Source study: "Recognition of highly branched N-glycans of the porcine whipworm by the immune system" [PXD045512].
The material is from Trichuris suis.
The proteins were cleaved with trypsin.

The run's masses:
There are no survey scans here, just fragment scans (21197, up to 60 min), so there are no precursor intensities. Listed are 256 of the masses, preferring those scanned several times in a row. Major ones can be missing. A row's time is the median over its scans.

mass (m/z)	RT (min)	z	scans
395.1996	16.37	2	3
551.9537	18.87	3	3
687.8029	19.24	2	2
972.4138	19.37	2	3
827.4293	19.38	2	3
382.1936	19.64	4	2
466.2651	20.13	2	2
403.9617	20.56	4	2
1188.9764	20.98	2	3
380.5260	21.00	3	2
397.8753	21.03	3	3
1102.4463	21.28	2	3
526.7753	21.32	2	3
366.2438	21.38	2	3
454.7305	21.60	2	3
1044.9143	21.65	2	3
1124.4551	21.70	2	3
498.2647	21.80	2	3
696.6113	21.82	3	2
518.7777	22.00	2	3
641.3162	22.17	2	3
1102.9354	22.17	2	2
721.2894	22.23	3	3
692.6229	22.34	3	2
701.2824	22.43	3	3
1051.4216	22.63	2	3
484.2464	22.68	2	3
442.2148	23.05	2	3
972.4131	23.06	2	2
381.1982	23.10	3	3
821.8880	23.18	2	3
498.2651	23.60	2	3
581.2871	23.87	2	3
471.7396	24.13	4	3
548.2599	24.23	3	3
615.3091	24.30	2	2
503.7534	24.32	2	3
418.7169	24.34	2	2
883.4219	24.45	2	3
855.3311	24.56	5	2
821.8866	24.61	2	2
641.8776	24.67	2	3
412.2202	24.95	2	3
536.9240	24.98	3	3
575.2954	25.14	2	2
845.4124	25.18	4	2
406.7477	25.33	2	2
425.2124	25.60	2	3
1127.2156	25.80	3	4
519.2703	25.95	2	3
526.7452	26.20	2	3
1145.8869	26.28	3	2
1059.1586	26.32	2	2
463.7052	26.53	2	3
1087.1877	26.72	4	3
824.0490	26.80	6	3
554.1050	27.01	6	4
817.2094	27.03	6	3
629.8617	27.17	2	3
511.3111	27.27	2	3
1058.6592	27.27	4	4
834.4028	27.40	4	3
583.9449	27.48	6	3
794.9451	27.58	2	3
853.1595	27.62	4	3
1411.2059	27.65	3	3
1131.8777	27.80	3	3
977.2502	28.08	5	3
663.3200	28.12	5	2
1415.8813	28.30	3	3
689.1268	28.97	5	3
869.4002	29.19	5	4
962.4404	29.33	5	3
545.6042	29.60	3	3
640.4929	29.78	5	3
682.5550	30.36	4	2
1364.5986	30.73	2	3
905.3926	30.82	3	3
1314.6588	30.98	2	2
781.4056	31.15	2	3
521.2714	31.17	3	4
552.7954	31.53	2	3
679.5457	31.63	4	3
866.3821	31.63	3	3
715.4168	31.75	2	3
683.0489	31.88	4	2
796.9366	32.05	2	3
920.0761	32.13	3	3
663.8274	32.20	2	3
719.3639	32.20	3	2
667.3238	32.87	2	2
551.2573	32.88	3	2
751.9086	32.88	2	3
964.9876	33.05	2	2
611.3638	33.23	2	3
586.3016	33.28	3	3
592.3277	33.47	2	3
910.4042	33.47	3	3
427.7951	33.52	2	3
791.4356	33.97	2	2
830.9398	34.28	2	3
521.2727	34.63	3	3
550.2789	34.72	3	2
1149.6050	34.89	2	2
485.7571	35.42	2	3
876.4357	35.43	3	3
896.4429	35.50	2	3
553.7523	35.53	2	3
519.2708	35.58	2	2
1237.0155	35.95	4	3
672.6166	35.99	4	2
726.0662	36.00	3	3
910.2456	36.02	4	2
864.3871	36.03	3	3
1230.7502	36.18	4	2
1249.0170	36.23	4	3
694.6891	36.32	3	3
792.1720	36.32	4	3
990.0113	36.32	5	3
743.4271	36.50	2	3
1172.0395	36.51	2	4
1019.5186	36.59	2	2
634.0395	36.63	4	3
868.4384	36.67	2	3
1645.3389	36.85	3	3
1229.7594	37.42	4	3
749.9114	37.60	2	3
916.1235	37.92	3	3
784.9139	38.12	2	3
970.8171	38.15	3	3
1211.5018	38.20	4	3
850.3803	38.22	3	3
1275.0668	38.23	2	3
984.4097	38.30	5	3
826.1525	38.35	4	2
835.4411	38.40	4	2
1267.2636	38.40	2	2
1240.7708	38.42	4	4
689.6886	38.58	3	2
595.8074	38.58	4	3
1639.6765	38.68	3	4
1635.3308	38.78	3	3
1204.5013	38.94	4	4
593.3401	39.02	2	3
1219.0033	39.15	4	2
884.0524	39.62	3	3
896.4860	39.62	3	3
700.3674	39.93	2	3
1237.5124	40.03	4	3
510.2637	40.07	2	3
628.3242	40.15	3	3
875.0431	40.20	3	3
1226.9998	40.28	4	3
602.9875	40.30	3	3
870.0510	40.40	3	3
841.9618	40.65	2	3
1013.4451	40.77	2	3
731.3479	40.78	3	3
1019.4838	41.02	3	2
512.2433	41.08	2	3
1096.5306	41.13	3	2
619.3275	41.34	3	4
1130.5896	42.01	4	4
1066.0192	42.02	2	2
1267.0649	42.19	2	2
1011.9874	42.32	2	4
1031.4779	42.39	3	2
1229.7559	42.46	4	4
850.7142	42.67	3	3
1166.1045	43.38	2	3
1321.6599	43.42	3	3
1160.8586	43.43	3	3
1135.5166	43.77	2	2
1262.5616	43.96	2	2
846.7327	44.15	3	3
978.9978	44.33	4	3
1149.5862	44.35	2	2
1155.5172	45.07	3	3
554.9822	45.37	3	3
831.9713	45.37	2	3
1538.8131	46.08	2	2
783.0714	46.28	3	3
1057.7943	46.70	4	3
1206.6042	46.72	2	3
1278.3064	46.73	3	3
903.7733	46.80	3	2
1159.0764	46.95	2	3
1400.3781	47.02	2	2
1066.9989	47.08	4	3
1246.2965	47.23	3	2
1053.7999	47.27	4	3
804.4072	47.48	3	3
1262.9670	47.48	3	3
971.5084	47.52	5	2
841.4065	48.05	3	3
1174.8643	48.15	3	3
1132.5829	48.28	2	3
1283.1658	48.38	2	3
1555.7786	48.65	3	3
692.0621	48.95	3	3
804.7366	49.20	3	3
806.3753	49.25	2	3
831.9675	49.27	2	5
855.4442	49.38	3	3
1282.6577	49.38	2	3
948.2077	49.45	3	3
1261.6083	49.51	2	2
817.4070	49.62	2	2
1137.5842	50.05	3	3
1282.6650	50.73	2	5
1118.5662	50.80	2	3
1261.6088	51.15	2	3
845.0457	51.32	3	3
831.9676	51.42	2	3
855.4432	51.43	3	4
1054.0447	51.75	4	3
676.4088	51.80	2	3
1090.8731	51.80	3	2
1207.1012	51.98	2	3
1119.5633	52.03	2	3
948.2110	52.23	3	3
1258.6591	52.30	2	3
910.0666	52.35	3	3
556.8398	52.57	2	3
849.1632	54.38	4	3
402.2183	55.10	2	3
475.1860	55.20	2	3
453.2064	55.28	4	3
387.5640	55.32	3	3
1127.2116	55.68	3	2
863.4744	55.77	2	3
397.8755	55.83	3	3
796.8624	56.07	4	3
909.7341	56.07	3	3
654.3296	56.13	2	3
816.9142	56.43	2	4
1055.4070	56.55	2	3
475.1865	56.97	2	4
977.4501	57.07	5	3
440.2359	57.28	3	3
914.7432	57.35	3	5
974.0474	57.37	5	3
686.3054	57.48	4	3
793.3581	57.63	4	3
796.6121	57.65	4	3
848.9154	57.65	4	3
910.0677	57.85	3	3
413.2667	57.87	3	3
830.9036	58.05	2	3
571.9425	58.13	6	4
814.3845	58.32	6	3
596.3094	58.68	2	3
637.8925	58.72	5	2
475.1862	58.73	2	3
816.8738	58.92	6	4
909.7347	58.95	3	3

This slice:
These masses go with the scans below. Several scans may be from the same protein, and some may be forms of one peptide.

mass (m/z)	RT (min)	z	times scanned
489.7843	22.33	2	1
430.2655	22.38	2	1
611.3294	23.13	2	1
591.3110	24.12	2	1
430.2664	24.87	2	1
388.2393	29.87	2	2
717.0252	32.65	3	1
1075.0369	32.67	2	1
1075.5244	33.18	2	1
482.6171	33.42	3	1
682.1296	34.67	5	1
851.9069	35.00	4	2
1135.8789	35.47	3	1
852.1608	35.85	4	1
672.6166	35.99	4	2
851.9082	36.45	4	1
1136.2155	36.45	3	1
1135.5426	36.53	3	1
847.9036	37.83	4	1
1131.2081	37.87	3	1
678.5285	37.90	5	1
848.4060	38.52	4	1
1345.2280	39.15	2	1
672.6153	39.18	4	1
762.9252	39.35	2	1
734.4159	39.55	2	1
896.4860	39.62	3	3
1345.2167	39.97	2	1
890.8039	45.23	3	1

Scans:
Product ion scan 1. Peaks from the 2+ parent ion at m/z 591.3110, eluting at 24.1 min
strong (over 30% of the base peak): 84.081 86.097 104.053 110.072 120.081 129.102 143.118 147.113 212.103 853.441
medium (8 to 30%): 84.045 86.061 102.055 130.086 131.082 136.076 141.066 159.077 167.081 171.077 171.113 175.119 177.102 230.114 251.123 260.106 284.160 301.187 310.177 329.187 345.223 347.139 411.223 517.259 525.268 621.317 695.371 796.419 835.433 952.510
Candidates, best first:
1. GTAVGTGLNTYK (confident)
Peak labels:
y_1: 147.113
y_2: 310.177
y_3: 411.223
y_4: 525.268
y_6: 695.371
y_7: 796.419
y_8: 853.441
y_9: 952.510
b_2: 159.077
b_3: 230.114
y_1-H2O: 129.102
y_1-NH3: 130.086
y_8-H2O: 835.433
b_2-H2O: 141.066
b_3-H2O: 212.103
a_2: 131.082
int. AV-CO: 143.118
int. AV: 171.113
immonium K-NH3: 84.081
immonium L/I: 86.097
immonium Y: 136.076

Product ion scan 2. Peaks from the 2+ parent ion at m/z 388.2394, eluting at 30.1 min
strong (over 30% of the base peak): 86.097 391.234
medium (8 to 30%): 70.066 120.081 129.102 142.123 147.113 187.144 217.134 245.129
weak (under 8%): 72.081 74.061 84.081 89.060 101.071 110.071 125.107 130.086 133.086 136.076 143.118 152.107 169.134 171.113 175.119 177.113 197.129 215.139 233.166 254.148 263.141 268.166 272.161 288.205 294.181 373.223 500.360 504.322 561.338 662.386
Candidates, best first:
1. LTGLPFK (confident)
Peak labels:
y_1: 147.113
y_2: 294.181
y_3: 391.234
y_4: 504.322
y_5: 561.338
y_6: 662.386
b_2: 215.139
b_3: 272.161
y_1-H2O: 129.102
y_1-NH3: 130.086
y_3-H2O: 373.223
b_2-H2O: 197.129
b_3-H2O: 254.148
a_2: 187.144
int. GL-CO: 143.118
int. GL: 171.113
int. PF-CO: 217.134
int. PF: 245.129
int. GLP: 268.166
immonium P: 70.066
immonium T: 74.061
immonium K-NH3: 84.081
immonium L/I: 86.097
immonium F: 120.081

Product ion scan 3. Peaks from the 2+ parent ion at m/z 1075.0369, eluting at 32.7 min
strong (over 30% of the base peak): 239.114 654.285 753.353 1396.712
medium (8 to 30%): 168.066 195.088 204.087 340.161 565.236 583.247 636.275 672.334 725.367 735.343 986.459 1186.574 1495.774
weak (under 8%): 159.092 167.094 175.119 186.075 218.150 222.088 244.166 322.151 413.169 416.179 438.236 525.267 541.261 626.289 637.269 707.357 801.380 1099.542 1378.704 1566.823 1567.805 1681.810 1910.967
Candidates, best first:
1. THTQDAVPLSLGQEFSGYAK (confident)
Peak labels:
y_2: 218.150
y_4: 438.236
y_5: 525.267
y_6: 672.334
y_7: 801.380
y_9: 986.459
y_10: 1099.542
y_11: 1186.574
y_13: 1396.712
y_14: 1495.774
y_15: 1566.823
y_18: 1910.967
b_2: 239.114
b_3: 340.161
b_5: 583.247
b_6: 654.285
b_7: 753.353
y_13-H2O: 1378.704
b_3-H2O: 322.151
b_5-H2O: 565.236
b_6-H2O: 636.275
b_7-H2O: 735.343
a_6: 626.289
int. TQDA: 416.179

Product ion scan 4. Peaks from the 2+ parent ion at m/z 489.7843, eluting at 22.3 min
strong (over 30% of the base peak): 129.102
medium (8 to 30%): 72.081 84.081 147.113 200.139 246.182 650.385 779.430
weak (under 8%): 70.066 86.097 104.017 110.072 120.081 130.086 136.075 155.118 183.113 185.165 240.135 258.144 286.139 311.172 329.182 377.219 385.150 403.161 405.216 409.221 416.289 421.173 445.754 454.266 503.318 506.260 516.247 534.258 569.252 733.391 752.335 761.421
Candidates, best first:
1. AKEFSGIVK (confident)
Peak labels:
y_1: 147.113
y_2: 246.182
y_4: 416.289
y_5: 503.318
y_6: 650.385
y_7: 779.430
y_8^2+: 454.266
b_2: 200.139
b_3: 329.182
b_7: 733.391
y_1-H2O: 129.102
y_1-NH3: 130.086
y_7-H2O: 761.421
y_8-NH3^2+: 445.754
b_2-NH3: 183.113
b_3-H2O: 311.172
int. KE-H2O: 240.135
int. KE: 258.144
int. KEF: 405.216
int. EFSG: 421.173
immonium V: 72.081
immonium K-NH3: 84.081
immonium L/I: 86.097
immonium F: 120.081

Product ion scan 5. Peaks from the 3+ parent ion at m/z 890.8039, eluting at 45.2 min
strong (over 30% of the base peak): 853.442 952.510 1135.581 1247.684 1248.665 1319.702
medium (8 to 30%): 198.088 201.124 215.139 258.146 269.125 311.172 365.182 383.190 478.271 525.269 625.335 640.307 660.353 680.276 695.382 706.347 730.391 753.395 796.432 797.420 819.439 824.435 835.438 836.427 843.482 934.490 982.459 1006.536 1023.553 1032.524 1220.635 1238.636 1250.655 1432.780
Compared with scan 1, this peptide measures about 1488.78 Da heavier. Shared peaks include that scan's y_4, y_6, y_7, y_8 and y_9.
Candidates, best first:
1. IN(-nh3)ATLPHLYELALGGTAVGTGLNTYK (leaning)
Peak labels:
y_4: 525.269
y_6: 695.382
y_7: 796.432
y_8: 853.442
y_9: 952.510
y_10: 1023.553
y_13: 1238.636
b_4: 383.190
b_7: 730.391
b_8: 843.482
b_9: 1006.536
b_10: 1135.581
b_11: 1248.665
b_12: 1319.702
b_12^2+: 660.353
b_13: 1432.780
b_16^2+: 824.435
y_8-H2O: 835.438
y_8-NH3: 836.427
y_9-H2O: 934.490
y_13-H2O: 1220.635
b_4-H2O: 365.182
b_5-H2O: 478.271
int. TL: 215.139
int. VGT: 258.146
int. PHLYE: 640.307
int. PHLYEL: 753.395

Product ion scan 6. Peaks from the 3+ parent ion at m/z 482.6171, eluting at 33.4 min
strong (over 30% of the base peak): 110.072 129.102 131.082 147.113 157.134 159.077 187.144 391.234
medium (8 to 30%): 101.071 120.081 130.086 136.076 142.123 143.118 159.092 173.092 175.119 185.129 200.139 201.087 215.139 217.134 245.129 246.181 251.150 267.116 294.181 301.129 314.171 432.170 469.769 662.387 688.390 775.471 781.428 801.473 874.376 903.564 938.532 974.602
Compared with scan 2, this peptide measures about 670.37 Da heavier. Recurring here: scan 2's y_1, y_2, y_3 and y_6.
Candidates, best first:
1. SAAEIAKLTGLPFK (confident)
Peak labels:
y_1: 147.113
y_2: 294.181
y_3: 391.234
y_6: 662.387
y_7: 775.471
y_8: 903.564
y_9: 974.602
b_2: 159.077
y_1-H2O: 129.102
y_1-NH3: 130.086
a_2: 131.082
int. AEI: 314.171
immonium F: 120.081

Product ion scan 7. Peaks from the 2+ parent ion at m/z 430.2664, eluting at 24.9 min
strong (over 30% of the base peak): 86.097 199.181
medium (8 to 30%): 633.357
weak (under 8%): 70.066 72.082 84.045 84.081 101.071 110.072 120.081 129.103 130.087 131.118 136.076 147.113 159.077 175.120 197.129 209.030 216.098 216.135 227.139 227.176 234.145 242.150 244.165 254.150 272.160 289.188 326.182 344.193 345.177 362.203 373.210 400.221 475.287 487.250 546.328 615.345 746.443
Candidates, best first:
1. LLSALQSK (confident)
Peak labels:
y_1: 147.113
y_2: 234.145
y_3: 362.203
y_4: 475.287
y_5: 546.328
y_6: 633.357
y_7: 746.443
b_2: 227.176
y_1-H2O: 129.103
y_1-NH3: 130.087
y_2-H2O: 216.135
y_3-H2O: 344.193
y_3-NH3: 345.177
y_6-H2O: 615.345
a_2: 199.181
int. SA: 159.077
int. QS: 216.098
int. LQ: 242.150
int. LSA-H2O: 254.150
int. LSA: 272.160
int. SALQ: 400.221
immonium Q-NH3: 84.045
immonium K-NH3: 84.081
immonium L/I: 86.097
immonium Q: 101.071

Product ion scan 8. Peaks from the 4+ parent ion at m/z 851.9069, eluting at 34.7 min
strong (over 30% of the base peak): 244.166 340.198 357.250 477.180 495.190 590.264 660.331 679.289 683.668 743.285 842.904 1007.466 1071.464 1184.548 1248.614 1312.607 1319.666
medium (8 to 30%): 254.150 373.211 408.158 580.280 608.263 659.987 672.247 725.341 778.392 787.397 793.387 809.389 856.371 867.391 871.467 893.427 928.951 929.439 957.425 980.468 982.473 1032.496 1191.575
Candidates, best first:
1. TAPNKFEALATHDTMVEVHGALNTIAC(cam)SM(ox)MK (tentative)
2. TAPNKFEALATHDTMVEVHGALNTIAC(cam)SMM(ox)K (tentative)
Peak labels, assuming the first:
y_5: 672.247
y_6: 743.285
y_7: 856.371
y_8: 957.425
y_9: 1071.464
y_10: 1184.548
y_12: 1312.607
y_13^2+: 725.341
b_17^2+: 928.951
y_3-NH3: 408.158
y_4-NH3: 495.190
y_6-CH4SO: 679.289
y_8-CH4SO: 893.427
y_9-CH4SO: 1007.466
y_12-CH4SO: 1248.614
int. PNK: 340.198

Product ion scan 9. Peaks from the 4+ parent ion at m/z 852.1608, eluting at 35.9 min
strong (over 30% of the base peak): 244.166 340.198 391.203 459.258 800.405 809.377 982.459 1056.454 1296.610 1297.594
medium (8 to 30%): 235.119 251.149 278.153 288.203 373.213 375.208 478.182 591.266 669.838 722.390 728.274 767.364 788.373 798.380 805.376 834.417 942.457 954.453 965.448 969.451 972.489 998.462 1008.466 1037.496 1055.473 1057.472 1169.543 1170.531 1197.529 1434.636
Candidates, best first:
1. TAPNKFEALATHDTM(ox)VEVHGALN(deam)TIAC(cam)SMMK (tentative)
Peak labels:
y_2: 278.153
y_9: 1056.454
y_10: 1169.543
y_12: 1297.594
y_13: 1434.636
y_14^2+: 767.364
y_26^3+: 965.448

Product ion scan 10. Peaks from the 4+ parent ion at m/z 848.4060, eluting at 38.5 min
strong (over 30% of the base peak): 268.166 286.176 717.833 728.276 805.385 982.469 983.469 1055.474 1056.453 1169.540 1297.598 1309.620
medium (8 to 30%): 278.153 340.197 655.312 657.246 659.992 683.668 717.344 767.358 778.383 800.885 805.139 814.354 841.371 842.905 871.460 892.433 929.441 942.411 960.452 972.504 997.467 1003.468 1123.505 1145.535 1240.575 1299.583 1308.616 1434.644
Candidates, best first:
1. TAPNKFEALATHDTMVEVHGALN(deam)TIAC(cam)SMMK selected as M+1 (tentative)
Peak labels:
y_2: 278.153
y_9: 1056.453
y_10: 1169.540
y_11: 1240.575
y_12: 1297.598
y_13: 1434.644
y_13^2+: 717.833
y_14^2+: 767.358
y_18^2+: 997.467
y_20^2+: 1123.505
y_29^4+: 805.139
b_9: 972.504
b_20^3+: 717.344
int. LAT-H2O: 268.166
int. LAT: 286.176
int. PNK: 340.197
y_29^4+ iso1: 805.385

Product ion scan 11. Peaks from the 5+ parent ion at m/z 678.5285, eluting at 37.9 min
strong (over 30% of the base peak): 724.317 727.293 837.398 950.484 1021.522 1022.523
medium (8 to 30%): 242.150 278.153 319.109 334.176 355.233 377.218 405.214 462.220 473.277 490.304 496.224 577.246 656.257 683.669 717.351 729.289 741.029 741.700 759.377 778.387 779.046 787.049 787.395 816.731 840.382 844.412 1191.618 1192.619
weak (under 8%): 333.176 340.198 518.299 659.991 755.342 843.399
Candidates, best first:
1. TAPNKFEALATHDTMVEVHGALNTIAC(cam)SMMK (fairly confident)
Peak labels:
y_2: 278.153
y_4: 496.224
y_5: 656.257
y_6: 727.293
y_7: 840.382
b_21^3+: 741.029
b_23^3+: 816.731
a_3: 242.150
int. AC(cam)S: 319.109
int. PNK: 340.198
int. KFE: 405.214

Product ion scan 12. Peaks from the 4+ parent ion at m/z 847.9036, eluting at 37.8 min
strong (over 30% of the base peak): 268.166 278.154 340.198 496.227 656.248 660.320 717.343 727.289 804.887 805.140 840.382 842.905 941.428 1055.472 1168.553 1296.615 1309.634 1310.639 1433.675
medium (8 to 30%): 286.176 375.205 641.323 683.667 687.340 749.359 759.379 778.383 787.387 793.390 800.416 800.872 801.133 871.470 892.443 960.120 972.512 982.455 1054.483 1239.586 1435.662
Same neutral mass as scan 11, at another charge and at about the same time. Shared peaks include that scan's y_2, y_4, y_5, y_6 and y_7.
Candidates, best first:
1. TAPNKFEALATHDTMVEVHGALNTIAC(cam)SMMK (fairly confident)
Peak labels:
y_2: 278.154
y_4: 496.227
y_5: 656.248
y_6: 727.289
y_7: 840.382
y_8: 941.428
y_9: 1055.472
y_10: 1168.553
y_11: 1239.586
y_12: 1296.615
y_13: 1433.675
y_13^2+: 717.343
y_19^2+: 1054.483
y_29^4+: 804.887
b_9: 972.512
b_12^2+: 641.323
b_14^2+: 749.359
int. LAT-H2O: 268.166
int. LAT: 286.176
int. PNK: 340.198
y_29^4+ iso1: 805.140

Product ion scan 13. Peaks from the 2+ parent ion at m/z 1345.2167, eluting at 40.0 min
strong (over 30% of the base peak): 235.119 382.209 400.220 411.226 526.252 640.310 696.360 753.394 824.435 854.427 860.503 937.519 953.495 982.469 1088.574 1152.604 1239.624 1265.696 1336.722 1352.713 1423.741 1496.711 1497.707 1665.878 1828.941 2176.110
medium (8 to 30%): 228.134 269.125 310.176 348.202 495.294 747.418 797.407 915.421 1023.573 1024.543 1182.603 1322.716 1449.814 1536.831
Candidates, best first:
1. INATLPHLYELALGGTAVGTGLN(deam)TYK selected as M+1 (fairly confident)
Peak labels:
y_2: 310.176
y_3: 411.226
y_4: 526.252
y_6: 696.360
y_7: 797.407
y_8: 854.427
y_9: 953.495
y_10: 1024.543
y_12: 1182.603
y_13: 1239.624
y_14: 1352.713
y_15: 1423.741
y_16: 1536.831
y_17: 1665.878
y_18: 1828.941
y_21: 2176.110
y_21^2+: 1088.574
b_2: 228.134
b_4: 400.220
b_7: 747.418
b_8: 860.503
b_9: 1023.573
b_10: 1152.604
b_11: 1265.696
b_12: 1336.722
b_13: 1449.814
b_4-H2O: 382.209
b_5-H2O: 495.294
b_16-NH3^2+: 824.435
b_19-H2O^2+: 937.519
int. PH: 235.119
int. LPH: 348.202
int. PHLYE: 640.310
int. PHLYEL: 753.394

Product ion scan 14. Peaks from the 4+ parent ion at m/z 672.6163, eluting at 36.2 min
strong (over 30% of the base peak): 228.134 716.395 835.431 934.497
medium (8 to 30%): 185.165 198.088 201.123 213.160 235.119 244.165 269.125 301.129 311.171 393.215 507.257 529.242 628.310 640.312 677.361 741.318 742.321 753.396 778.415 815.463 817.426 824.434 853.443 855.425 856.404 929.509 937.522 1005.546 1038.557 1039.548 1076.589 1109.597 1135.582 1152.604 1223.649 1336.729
Candidates, best first:
1. INATLPHLYELALGGTAVGTGLNTYK (tentative)
Peak labels:
y_8: 853.443
y_20^2+: 1039.548
b_2: 228.134
b_10: 1152.604
b_12: 1336.729
y_3-H2O: 393.215
y_4-H2O: 507.257
y_6-H2O: 677.361
y_7-H2O: 778.415
y_8-H2O: 835.431
y_9-H2O: 934.497
b_9-H2O: 1005.546
b_10-NH3: 1135.582
b_16-NH3^2+: 824.434
b_19-H2O^2+: 937.522
int. PH: 235.119
int. PHLYE: 640.312
int. PHLYEL: 753.396
Probable co-eluting peptide: DIWNVPTTLER (2+, m/z 672.35): b_4 529.242, b_5 628.310, y_6 716.395, y_7 815.463, y_8 929.509

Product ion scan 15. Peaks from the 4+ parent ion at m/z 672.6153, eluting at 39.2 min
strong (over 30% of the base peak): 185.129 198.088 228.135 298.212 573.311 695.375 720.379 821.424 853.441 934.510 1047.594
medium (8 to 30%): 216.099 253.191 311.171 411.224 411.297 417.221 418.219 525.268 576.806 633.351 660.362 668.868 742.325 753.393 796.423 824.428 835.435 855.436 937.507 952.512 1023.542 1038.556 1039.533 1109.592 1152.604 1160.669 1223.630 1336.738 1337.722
Compared with scan 1, the neutral mass is about 1505.82 Da heavier. The peaks in common include that scan's y_3, y_4, y_6, y_7, y_8 and y_9.
Candidates, best first:
1. INATLPHLYELALGGTAVGTGLNTYK (fairly confident)
Peak labels:
y_3: 411.224
y_4: 525.268
y_6: 695.375
y_7: 796.423
y_8: 853.441
y_9: 952.512
b_2: 228.135
b_10: 1152.604
b_10^2+: 576.806
b_11^2+: 633.351
b_12: 1336.738
b_12^2+: 668.868
y_5-NH3^2+: 311.171
y_8-H2O: 835.435
y_8-H2O^2+: 418.219
y_9-H2O: 934.510
b_12-NH3^2+: 660.362
b_19-H2O^2+: 937.507
int. NT-H2O: 198.088
int. NT: 216.099
int. PHLYEL: 753.393
Probable co-eluting peptide: ALLLLTFGVQNR (2+, m/z 672.90): b_2 185.129, b_3 298.212, b_4 411.297, y_3 417.221, y_5 573.311, y_6 720.379, y_7 821.424, y_9 1047.594

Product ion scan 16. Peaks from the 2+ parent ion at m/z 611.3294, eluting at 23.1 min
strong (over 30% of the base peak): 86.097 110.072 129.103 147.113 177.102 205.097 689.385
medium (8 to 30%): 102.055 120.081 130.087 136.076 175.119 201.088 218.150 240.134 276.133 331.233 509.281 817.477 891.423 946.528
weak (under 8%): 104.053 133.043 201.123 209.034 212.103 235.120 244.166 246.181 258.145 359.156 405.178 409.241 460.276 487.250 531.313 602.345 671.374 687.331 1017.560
Candidates, best first:
1. GFAEKSAAEIAK (confident)
Peak labels:
y_1: 147.113
y_2: 218.150
y_3: 331.233
y_4: 460.276
y_5: 531.313
y_6: 602.345
y_7: 689.385
y_8: 817.477
y_8^2+: 409.241
y_9: 946.528
y_10: 1017.560
y_10^2+: 509.281
b_2: 205.097
b_3: 276.133
b_4: 405.178
b_9: 891.423
y_1-H2O: 129.103
y_1-NH3: 130.087
y_2-NH3: 201.123
y_7-H2O: 671.374
a_2: 177.102
int. AE: 201.088
int. EK-H2O: 240.134
int. EK: 258.145
int. SAAE: 359.156
immonium L/I: 86.097
immonium E: 102.055
immonium F: 120.081

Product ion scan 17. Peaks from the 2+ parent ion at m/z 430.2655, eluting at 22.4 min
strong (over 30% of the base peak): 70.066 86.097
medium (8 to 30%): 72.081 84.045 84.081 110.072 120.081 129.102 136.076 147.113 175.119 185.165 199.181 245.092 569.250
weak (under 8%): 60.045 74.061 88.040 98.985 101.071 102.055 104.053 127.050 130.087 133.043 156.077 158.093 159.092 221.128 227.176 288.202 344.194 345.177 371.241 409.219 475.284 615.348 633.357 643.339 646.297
The same precursor as scan 7, but 2 min earlier. The peaks in common include that scan's b_2, y_1, y_4 and y_6.
Candidates, best first:
1. LLSALQSK (fairly confident)
Peak labels:
y_1: 147.113
y_4: 475.284
y_6: 633.357
b_2: 227.176
y_1-H2O: 129.102
y_1-NH3: 130.087
y_3-H2O: 344.194
y_3-NH3: 345.177
y_6-H2O: 615.348
a_2: 199.181
immonium S: 60.045
immonium Q-NH3: 84.045
immonium K-NH3: 84.081
immonium L/I: 86.097
immonium Q: 101.071

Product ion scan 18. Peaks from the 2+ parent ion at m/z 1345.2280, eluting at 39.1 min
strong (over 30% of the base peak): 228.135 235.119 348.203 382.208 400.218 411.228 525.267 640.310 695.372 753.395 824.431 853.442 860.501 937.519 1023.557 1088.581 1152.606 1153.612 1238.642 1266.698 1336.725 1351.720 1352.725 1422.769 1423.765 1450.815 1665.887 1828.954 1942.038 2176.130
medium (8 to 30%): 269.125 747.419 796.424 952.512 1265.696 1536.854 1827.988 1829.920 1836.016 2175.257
Candidates, best first:
1. INATLPHLYELALGGTAVGTGLNTYK selected as M+2 (confident)
Peak labels:
y_3: 411.228
y_4: 525.267
y_6: 695.372
y_7: 796.424
y_8: 853.442
y_9: 952.512
y_13: 1238.642
y_14: 1351.720
y_15: 1422.769
b_2: 228.135
b_4: 400.218
b_7: 747.419
b_8: 860.501
b_9: 1023.557
b_10: 1152.606
b_11: 1265.696
b_12: 1336.725
b_4-H2O: 382.208
b_16-NH3^2+: 824.431
b_19-H2O^2+: 937.519
int. PH: 235.119
int. LPH: 348.203
int. PHLYE: 640.310
int. PHLYEL: 753.395
b_10 iso1: 1153.612
b_11 iso1: 1266.698
y_14 iso1: 1352.725
y_15 iso1: 1423.765

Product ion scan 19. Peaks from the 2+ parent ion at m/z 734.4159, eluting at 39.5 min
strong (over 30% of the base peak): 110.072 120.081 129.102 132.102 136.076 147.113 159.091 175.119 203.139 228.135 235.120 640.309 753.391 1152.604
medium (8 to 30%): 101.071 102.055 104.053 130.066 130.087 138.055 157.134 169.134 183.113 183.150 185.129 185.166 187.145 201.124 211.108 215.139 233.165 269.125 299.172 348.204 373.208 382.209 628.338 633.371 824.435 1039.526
Candidates, best first:
1. INATLPHLYELAL (leaning)
Peak labels:
y_1: 132.102
y_2: 203.139
b_2: 228.135
b_3: 299.172
b_10: 1152.604
y_2-H2O: 185.129
b_2-NH3: 211.108
b_4-H2O: 382.209
int. LPH: 348.204
int. PHLYE: 640.309
int. PHLYEL: 753.391
immonium E: 102.055
immonium H: 110.072
immonium Y: 136.076

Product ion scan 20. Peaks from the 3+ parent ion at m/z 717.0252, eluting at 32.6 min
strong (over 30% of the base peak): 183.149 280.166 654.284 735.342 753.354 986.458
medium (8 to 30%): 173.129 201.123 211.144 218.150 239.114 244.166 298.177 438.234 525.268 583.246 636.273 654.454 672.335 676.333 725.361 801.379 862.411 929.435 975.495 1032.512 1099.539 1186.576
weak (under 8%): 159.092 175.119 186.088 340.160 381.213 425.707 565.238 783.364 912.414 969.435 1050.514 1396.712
The same neutral mass as scan 3, in a different charge state and at about the same time. Recurring here: scan 3's y_4, y_5, y_6, y_7, y_9, y_10, y_11 and y_13.
Candidates, best first:
1. THTQDAVPLSLGQEFSGYAK (confident)
Peak labels:
y_2: 218.150
y_3: 381.213
y_4: 438.234
y_5: 525.268
y_6: 672.335
y_7: 801.379
y_8: 929.435
y_9: 986.458
y_10: 1099.539
y_11: 1186.576
y_13: 1396.712
b_2: 239.114
b_3: 340.160
b_5: 583.246
b_6: 654.284
b_7: 753.354
b_8^2+: 425.707
b_10: 1050.514
y_2-NH3: 201.123
y_7-H2O: 783.364
y_8-NH3: 912.414
y_9-NH3: 969.435
b_5-H2O: 565.238
b_6-H2O: 636.273
b_7-H2O: 735.342
b_10-H2O: 1032.512
a_7: 725.361
int. PL-CO: 183.149
int. GQ: 186.088
int. PL: 211.144
int. PLS-H2O: 280.166
int. PLS: 298.177

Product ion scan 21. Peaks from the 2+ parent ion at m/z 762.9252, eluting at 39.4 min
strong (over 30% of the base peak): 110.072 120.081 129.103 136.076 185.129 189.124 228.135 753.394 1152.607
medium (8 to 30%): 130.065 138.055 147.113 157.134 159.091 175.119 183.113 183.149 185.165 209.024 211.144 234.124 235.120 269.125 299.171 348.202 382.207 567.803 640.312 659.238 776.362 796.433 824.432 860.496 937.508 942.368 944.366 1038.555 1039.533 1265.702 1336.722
Relative to scan 15, the neutral mass is about 1162.60 Da lighter. Shared peaks include that scan's b_2, b_10 and b_12.
Candidates, best first:
1. INATLPHLYELALG (fairly confident)
Peak labels:
y_2: 189.124
b_2: 228.135
b_3: 299.171
b_8: 860.496
b_10: 1152.607
b_12: 1336.722
b_4-H2O: 382.207
b_10-H2O^2+: 567.803
int. LPH: 348.202
int. PHLYE: 640.312
int. PHLYEL: 753.394
immonium H: 110.072
immonium Y: 136.076

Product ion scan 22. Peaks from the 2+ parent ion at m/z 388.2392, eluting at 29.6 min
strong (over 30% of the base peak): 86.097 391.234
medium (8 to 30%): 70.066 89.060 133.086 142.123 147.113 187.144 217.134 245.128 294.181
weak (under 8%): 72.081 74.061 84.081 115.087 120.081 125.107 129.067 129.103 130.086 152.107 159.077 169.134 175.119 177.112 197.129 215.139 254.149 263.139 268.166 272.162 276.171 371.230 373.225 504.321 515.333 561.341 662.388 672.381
Same precursor as scan 2. Shared peaks include scan 2's b_2, b_3, y_1, y_2, y_3, y_4, y_5 and y_6.
Candidates, best first:
1. LTGLPFK (confident)
Peak labels:
y_1: 147.113
y_2: 294.181
y_3: 391.234
y_4: 504.321
y_5: 561.341
y_6: 662.388
b_2: 215.139
b_3: 272.162
y_1-H2O: 129.103
y_1-NH3: 130.086
y_2-H2O: 276.171
y_3-H2O: 373.225
b_2-H2O: 197.129
b_3-H2O: 254.149
a_2: 187.144
int. TG: 159.077
int. PF-CO: 217.134
int. PF: 245.128
int. GLP: 268.166
immonium P: 70.066
immonium T: 74.061
immonium K-NH3: 84.081
immonium L/I: 86.097
immonium F: 120.081

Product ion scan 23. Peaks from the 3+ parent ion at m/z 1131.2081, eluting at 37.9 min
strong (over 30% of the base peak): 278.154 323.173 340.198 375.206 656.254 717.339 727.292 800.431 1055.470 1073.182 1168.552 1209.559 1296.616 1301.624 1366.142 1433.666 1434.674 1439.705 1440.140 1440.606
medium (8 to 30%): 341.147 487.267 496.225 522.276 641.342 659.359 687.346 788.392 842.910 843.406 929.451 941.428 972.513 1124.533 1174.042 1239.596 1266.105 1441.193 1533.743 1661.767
Candidates, best first:
1. TAPNKFEALATHDTMVEVHGALNTIAC(cam)SMMK selected as M+3 (confident)
Peak labels:
y_2: 278.154
y_4: 496.225
y_5: 656.254
y_6: 727.292
y_8: 941.428
y_9: 1055.470
y_10: 1168.552
y_11: 1239.596
y_12: 1296.616
y_13: 1433.666
y_13^2+: 717.339
y_15: 1661.767
b_6: 659.359
b_7: 788.392
b_9: 972.513
b_10^2+: 522.276
b_12^2+: 641.342
b_24-H2O^2+: 1266.105
precursor-NH3^3+: 1124.533
int. PNK: 340.198
int. PNKF: 487.267
int. PNKFEA: 687.346
y_13 iso1: 1434.674

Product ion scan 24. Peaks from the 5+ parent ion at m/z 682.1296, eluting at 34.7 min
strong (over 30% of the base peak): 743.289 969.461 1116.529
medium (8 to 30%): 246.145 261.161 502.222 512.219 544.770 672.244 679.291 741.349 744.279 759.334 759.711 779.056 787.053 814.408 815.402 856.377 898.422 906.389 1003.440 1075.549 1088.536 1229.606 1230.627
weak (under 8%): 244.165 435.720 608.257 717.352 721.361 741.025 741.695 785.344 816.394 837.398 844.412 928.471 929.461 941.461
Candidates, best first:
1. TAPNKFEALATHDTMVEVHGALNTIAC(cam)SMM(ox)K selected as M+2 (doubtful)
2. TAPNKFEALATHDTMVEVHGALNTIAC(cam)SM(ox)MK selected as M+2 (doubtful)
Peak labels, assuming the first:
y_4: 512.219
y_5: 672.244
y_6: 743.289
y_7: 856.377
b_20^3+: 717.352
b_21^3+: 741.025
y_6-CH4SO: 679.291
b_18-H2O^2+: 969.461

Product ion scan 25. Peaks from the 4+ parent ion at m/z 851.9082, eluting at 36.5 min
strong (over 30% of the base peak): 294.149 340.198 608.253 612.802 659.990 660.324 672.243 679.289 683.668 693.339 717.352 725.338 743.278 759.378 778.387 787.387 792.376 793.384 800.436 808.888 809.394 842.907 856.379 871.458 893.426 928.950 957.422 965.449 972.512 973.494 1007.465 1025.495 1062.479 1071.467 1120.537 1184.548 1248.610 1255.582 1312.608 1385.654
Against scan 11, this peptide measures about 16.00 Da heavier. Shifted by that mass: scan 11's y_2 to 294.149, y_5 to 672.243, y_6 to 743.278, y_7 to 856.379.
Candidates, best first:
1. TAPNKFEALATHDTMVEVHGALNTIAC(cam)SMM(ox)K (leaning)
2. TAPNKFEALATHDTMVEVHGALNTIAC(cam)SM(ox)MK (doubtful)
Peak labels, assuming the first:
y_2: 294.149
y_5: 672.243
y_6: 743.278
y_7: 856.379
y_8: 957.422
y_9: 1071.467
y_10: 1184.548
y_11: 1255.582
y_12: 1312.608
y_13^2+: 725.338
y_19^2+: 1062.479
y_29^4+: 808.888
b_9: 972.512
b_17^2+: 928.950
b_20^3+: 717.352
y_5-CH4SO: 608.253
y_6-CH4SO: 679.289
y_7-CH4SO: 792.376
y_8-CH4SO: 893.426
y_9-CH4SO: 1007.465
y_12-CH4SO: 1248.610
y_13-CH4SO^2+: 693.339
int. PNK: 340.198

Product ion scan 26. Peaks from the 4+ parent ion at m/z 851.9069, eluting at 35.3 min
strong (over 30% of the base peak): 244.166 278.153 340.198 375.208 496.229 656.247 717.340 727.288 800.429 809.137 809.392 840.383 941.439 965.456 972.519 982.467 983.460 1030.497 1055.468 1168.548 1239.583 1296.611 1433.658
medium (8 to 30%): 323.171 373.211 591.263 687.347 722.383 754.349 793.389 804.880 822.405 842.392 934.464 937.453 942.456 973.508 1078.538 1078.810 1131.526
Relative to scan 11, the neutral mass is about 15.99 Da heavier. The peaks in common include scan 11's y_2, y_4, y_5, y_6 and y_7.
Candidates, best first:
1. TAPNKFEALATHDTM(ox)VEVHGALNTIAC(cam)SMMK (fairly confident)
Peak labels:
y_2: 278.153
y_4: 496.229
y_5: 656.247
y_6: 727.288
y_7: 840.383
y_8: 941.439
y_9: 1055.468
y_10: 1168.548
y_11: 1239.583
y_12: 1296.611
y_13: 1433.658
y_13^2+: 717.340
y_20^3+: 754.349
b_9: 972.519
b_8-NH3: 842.392
int. PNK: 340.198
int. PNKFEA: 687.347

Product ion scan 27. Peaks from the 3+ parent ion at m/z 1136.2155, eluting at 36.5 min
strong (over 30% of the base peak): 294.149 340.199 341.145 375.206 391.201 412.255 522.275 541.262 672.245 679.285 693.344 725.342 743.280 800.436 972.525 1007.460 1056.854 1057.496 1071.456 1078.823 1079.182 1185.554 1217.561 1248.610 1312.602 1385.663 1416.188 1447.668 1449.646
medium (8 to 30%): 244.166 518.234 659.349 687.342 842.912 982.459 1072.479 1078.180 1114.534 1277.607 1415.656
Candidates, best first:
1. TAPNKFEALATHDTMVEVHGALNTIAC(cam)SMM(ox)K selected as M+2 (tentative)
2. TAPNKFEALATHDTMVEVHGALNTIAC(cam)SM(ox)MK selected as M+2 (doubtful)
Peak labels, assuming the first:
y_2: 294.149
y_5: 672.245
y_6: 743.280
y_9: 1071.456
y_12: 1312.602
y_13: 1449.646
y_13^2+: 725.342
y_29^3+: 1078.180
b_6: 659.349
b_9: 972.525
b_10^2+: 522.275
y_6-CH4SO: 679.285
y_9-CH4SO: 1007.460
y_13-CH4SO: 1385.663
int. PNK: 340.199
int. PNKFEA: 687.342

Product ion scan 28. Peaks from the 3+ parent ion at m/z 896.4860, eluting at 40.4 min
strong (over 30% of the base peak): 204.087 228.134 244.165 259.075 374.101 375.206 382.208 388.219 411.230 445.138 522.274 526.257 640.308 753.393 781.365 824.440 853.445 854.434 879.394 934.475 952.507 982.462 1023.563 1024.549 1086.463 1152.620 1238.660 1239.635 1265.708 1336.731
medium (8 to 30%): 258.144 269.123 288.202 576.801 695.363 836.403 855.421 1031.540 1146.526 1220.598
Same neutral mass as scan 15, at another charge. Shared peaks include scan 15's b_2, b_10, b_10^2+, b_12, y_3, y_6, y_8 and y_9.
Candidates, best first:
1. INATLPHLYELALGGTAVGTGLNTYK (fairly confident)
Peak labels:
y_3: 411.230
y_6: 695.363
y_8: 853.445
y_9: 952.507
y_13: 1238.660
b_2: 228.134
b_9: 1023.563
b_10: 1152.620
b_10^2+: 576.801
b_11: 1265.708
b_12: 1336.731
y_8-NH3: 836.403
b_4-H2O: 382.208
b_16-NH3^2+: 824.440
int. VGT: 258.144
int. PHLYE: 640.308
int. PHLYEL: 753.393

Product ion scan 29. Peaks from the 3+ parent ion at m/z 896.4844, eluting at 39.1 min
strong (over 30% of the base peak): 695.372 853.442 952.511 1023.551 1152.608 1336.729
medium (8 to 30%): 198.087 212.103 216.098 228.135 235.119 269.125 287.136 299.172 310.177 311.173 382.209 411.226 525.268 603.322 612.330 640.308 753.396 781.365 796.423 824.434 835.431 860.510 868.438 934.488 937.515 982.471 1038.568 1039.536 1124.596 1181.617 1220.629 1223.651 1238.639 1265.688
Same neutral mass as scan 15, at another charge and at about the same time. The peaks in common include that scan's b_10, b_12, y_3, y_4, y_6, y_7, y_8 and y_9.
Candidates, best first:
1. INATLPHLYELALGGTAVGTGLNTYK (confident)
Peak labels:
y_2: 310.177
y_3: 411.226
y_4: 525.268
y_6: 695.372
y_7: 796.423
y_8: 853.442
y_9: 952.511
y_11: 1124.596
y_12: 1181.617
y_13: 1238.639
b_2: 228.135
b_3: 299.172
b_10: 1152.608
b_11: 1265.688
b_12: 1336.729
y_8-H2O: 835.431
y_13-H2O: 1220.629
b_4-H2O: 382.209
b_19-H2O^2+: 937.515
int. NT-H2O: 198.087
int. NT: 216.098
int. PH: 235.119
int. NAT-H2O: 269.125
int. NAT: 287.136
int. PHLYE: 640.308
int. PHLYEL: 753.396

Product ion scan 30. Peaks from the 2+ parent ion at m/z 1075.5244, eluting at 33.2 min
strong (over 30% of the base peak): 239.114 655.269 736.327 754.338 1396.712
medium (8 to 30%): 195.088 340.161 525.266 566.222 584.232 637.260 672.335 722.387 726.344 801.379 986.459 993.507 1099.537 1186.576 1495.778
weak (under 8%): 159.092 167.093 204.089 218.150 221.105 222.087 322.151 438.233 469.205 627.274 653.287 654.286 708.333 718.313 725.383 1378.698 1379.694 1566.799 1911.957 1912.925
Relative to scan 3, this peptide measures about 0.97 Da heavier. The peaks in common include scan 3's y_5, y_6, y_7, y_9, y_10, y_11, y_13 and y_14. Moved by the same mass: scan 3's b_5 to 584.232, b_6 to 655.269, b_7 to 754.338.
Candidates, best first:
1. THTQ(deam)DAVPLSLGQEFSGYAK (confident)
Peak labels:
y_2: 218.150
y_4: 438.233
y_5: 525.266
y_6: 672.335
y_7: 801.379
y_9: 986.459
y_10: 1099.537
y_11: 1186.576
y_13: 1396.712
y_14: 1495.778
b_2: 239.114
b_3: 340.161
b_4: 469.205
b_5: 584.232
b_6: 655.269
b_7: 754.338
y_13-H2O: 1378.698
y_13-NH3: 1379.694
b_2-H2O: 221.105
b_3-H2O: 322.151
b_5-H2O: 566.222
b_6-H2O: 637.260
b_7-H2O: 736.327
a_6: 627.274
a_7: 726.344

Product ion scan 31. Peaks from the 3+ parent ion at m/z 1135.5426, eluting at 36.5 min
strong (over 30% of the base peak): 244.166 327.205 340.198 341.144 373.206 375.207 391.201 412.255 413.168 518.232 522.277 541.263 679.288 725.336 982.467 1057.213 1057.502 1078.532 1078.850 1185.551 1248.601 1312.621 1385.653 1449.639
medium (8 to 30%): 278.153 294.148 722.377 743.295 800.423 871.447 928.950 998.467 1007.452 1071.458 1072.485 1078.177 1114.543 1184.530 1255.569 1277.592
Candidates, best first:
1. TAPNKFEALATHDTMVEVHGALNTIAC(cam)SM(ox)MK (tentative)
2. TAPNKFEALATHDTMVEVHGALNTIAC(cam)SMM(ox)K (tentative)
Peak labels, assuming the first:
y_2: 278.153
y_6: 743.295
y_9: 1071.458
y_10: 1184.530
y_11: 1255.569
y_12: 1312.621
y_13: 1449.639
y_13^2+: 725.336
y_29^3+: 1078.177
b_10^2+: 522.277
b_17^2+: 928.950
y_6-CH4SO: 679.288
y_12-CH4SO: 1248.601
int. PNK: 340.198

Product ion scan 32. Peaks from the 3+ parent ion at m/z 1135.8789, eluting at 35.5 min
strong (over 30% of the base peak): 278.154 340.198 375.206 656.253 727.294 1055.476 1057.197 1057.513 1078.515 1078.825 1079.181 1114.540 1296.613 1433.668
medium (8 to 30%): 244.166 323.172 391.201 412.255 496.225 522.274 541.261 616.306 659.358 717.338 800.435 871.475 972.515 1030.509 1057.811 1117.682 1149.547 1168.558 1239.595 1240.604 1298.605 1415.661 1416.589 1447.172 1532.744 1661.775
Candidates, best first:
1. TAPNKFEALATHDTM(ox)VEVHGALNTIAC(cam)SMMK selected as M+1 (fairly confident)
Peak labels:
y_2: 278.154
y_4: 496.225
y_5: 656.253
y_6: 727.294
y_9: 1055.476
y_10: 1168.558
y_11: 1239.595
y_12: 1296.613
y_13: 1433.668
y_13^2+: 717.338
y_14: 1532.744
y_15: 1661.775
y_26^2+: 1447.172
b_6: 659.358
b_9: 972.515
b_10^2+: 522.274
y_13-H2O: 1415.661
int. PNK: 340.198
int. PNKFE: 616.306
y_11 iso1: 1240.604

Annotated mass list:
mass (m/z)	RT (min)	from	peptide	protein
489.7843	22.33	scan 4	AKEFSGIVK	fumarate hydratase (A0A085N670)
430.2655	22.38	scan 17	LLSALQSK	fumarate hydratase (A0A085N670)
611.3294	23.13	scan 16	GFAEKSAAEIAK	fumarate hydratase (A0A085N670)
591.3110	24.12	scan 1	GTAVGTGLNTYK	fumarate hydratase (A0A085N670)
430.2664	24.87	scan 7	LLSALQSK	fumarate hydratase (A0A085N670)
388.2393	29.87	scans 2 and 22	LTGLPFK	fumarate hydratase (A0A085N670)
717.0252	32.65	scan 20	THTQDAVPLSLGQEFSGYAK	fumarate hydratase (A0A085N670)
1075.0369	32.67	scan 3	THTQDAVPLSLGQEFSGYAK	fumarate hydratase (A0A085N670)
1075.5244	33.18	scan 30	THTQ(deam)DAVPLSLGQEFSGYAK	fumarate hydratase (A0A085N670)
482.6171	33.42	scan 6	SAAEIAKLTGLPFK	fumarate hydratase (A0A085N670)
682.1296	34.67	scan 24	TAPNKFEALATHDTMVEVHGALNTIAC(cam)SMM(ox)K selected as M+2 (only a guess)	fumarate hydratase (A0A085N670), if the peptide is right
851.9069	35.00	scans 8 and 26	TAPNKFEALATHDTM(ox)VEVHGALNTIAC(cam)SMMK	fumarate hydratase (A0A085N670)
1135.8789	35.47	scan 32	TAPNKFEALATHDTM(ox)VEVHGALNTIAC(cam)SMMK selected as M+1	fumarate hydratase (A0A085N670)
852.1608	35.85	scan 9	TAPNKFEALATHDTM(ox)VEVHGALN(deam)TIAC(cam)SMMK (only a guess)	fumarate hydratase (A0A085N670), if the peptide is right
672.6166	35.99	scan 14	INATLPHLYELALGGTAVGTGLNTYK (uncertain)	fumarate hydratase (A0A085N670), if the peptide is right
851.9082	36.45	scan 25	TAPNKFEALATHDTMVEVHGALNTIAC(cam)SMM(ox)K (site uncertain)	fumarate hydratase (A0A085N670)
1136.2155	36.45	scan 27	TAPNKFEALATHDTMVEVHGALNTIAC(cam)SMM(ox)K selected as M+2 (site uncertain)	fumarate hydratase (A0A085N670)
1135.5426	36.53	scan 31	TAPNKFEALATHDTMVEVHGALNTIAC(cam)SM(ox)MK (site uncertain)	fumarate hydratase (A0A085N670)
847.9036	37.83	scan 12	TAPNKFEALATHDTMVEVHGALNTIAC(cam)SMMK	fumarate hydratase (A0A085N670)
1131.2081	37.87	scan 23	TAPNKFEALATHDTMVEVHGALNTIAC(cam)SMMK selected as M+3	fumarate hydratase (A0A085N670)
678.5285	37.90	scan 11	TAPNKFEALATHDTMVEVHGALNTIAC(cam)SMMK	fumarate hydratase (A0A085N670)
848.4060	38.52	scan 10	TAPNKFEALATHDTMVEVHGALN(deam)TIAC(cam)SMMK selected as M+1 (only a guess)	fumarate hydratase (A0A085N670), if the peptide is right
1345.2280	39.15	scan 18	INATLPHLYELALGGTAVGTGLNTYK selected as M+2	fumarate hydratase (A0A085N670)
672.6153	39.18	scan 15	INATLPHLYELALGGTAVGTGLNTYK	fumarate hydratase (A0A085N670)
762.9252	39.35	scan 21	INATLPHLYELALG	fumarate hydratase (A0A085N670)
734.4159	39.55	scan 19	INATLPHLYELAL (uncertain)	fumarate hydratase (A0A085N670), if the peptide is right
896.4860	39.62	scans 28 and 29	INATLPHLYELALGGTAVGTGLNTYK	fumarate hydratase (A0A085N670)
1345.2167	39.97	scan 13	INATLPHLYELALGGTAVGTGLN(deam)TYK selected as M+1	fumarate hydratase (A0A085N670)
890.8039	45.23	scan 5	IN(-nh3)ATLPHLYELALGGTAVGTGLNTYK (uncertain)	fumarate hydratase (A0A085N670), if the peptide is right

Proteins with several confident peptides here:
- Scans 1, 2, 3, 4, 6, 7, 8, 11, 12, 13, 15, 16, 17, 18, 20, 21, 22, 23, 25, 26, 27, 28, 29, 30, 31 and 32: 10 peptides of fumarate hydratase (M514_11547, A0A085N670). These scans cover residues 1155-1171, 1175-1194 and 1203-1278 of its 1459 residues. Scans 5, 9, 10, 14, 19 and 24 may belong here too.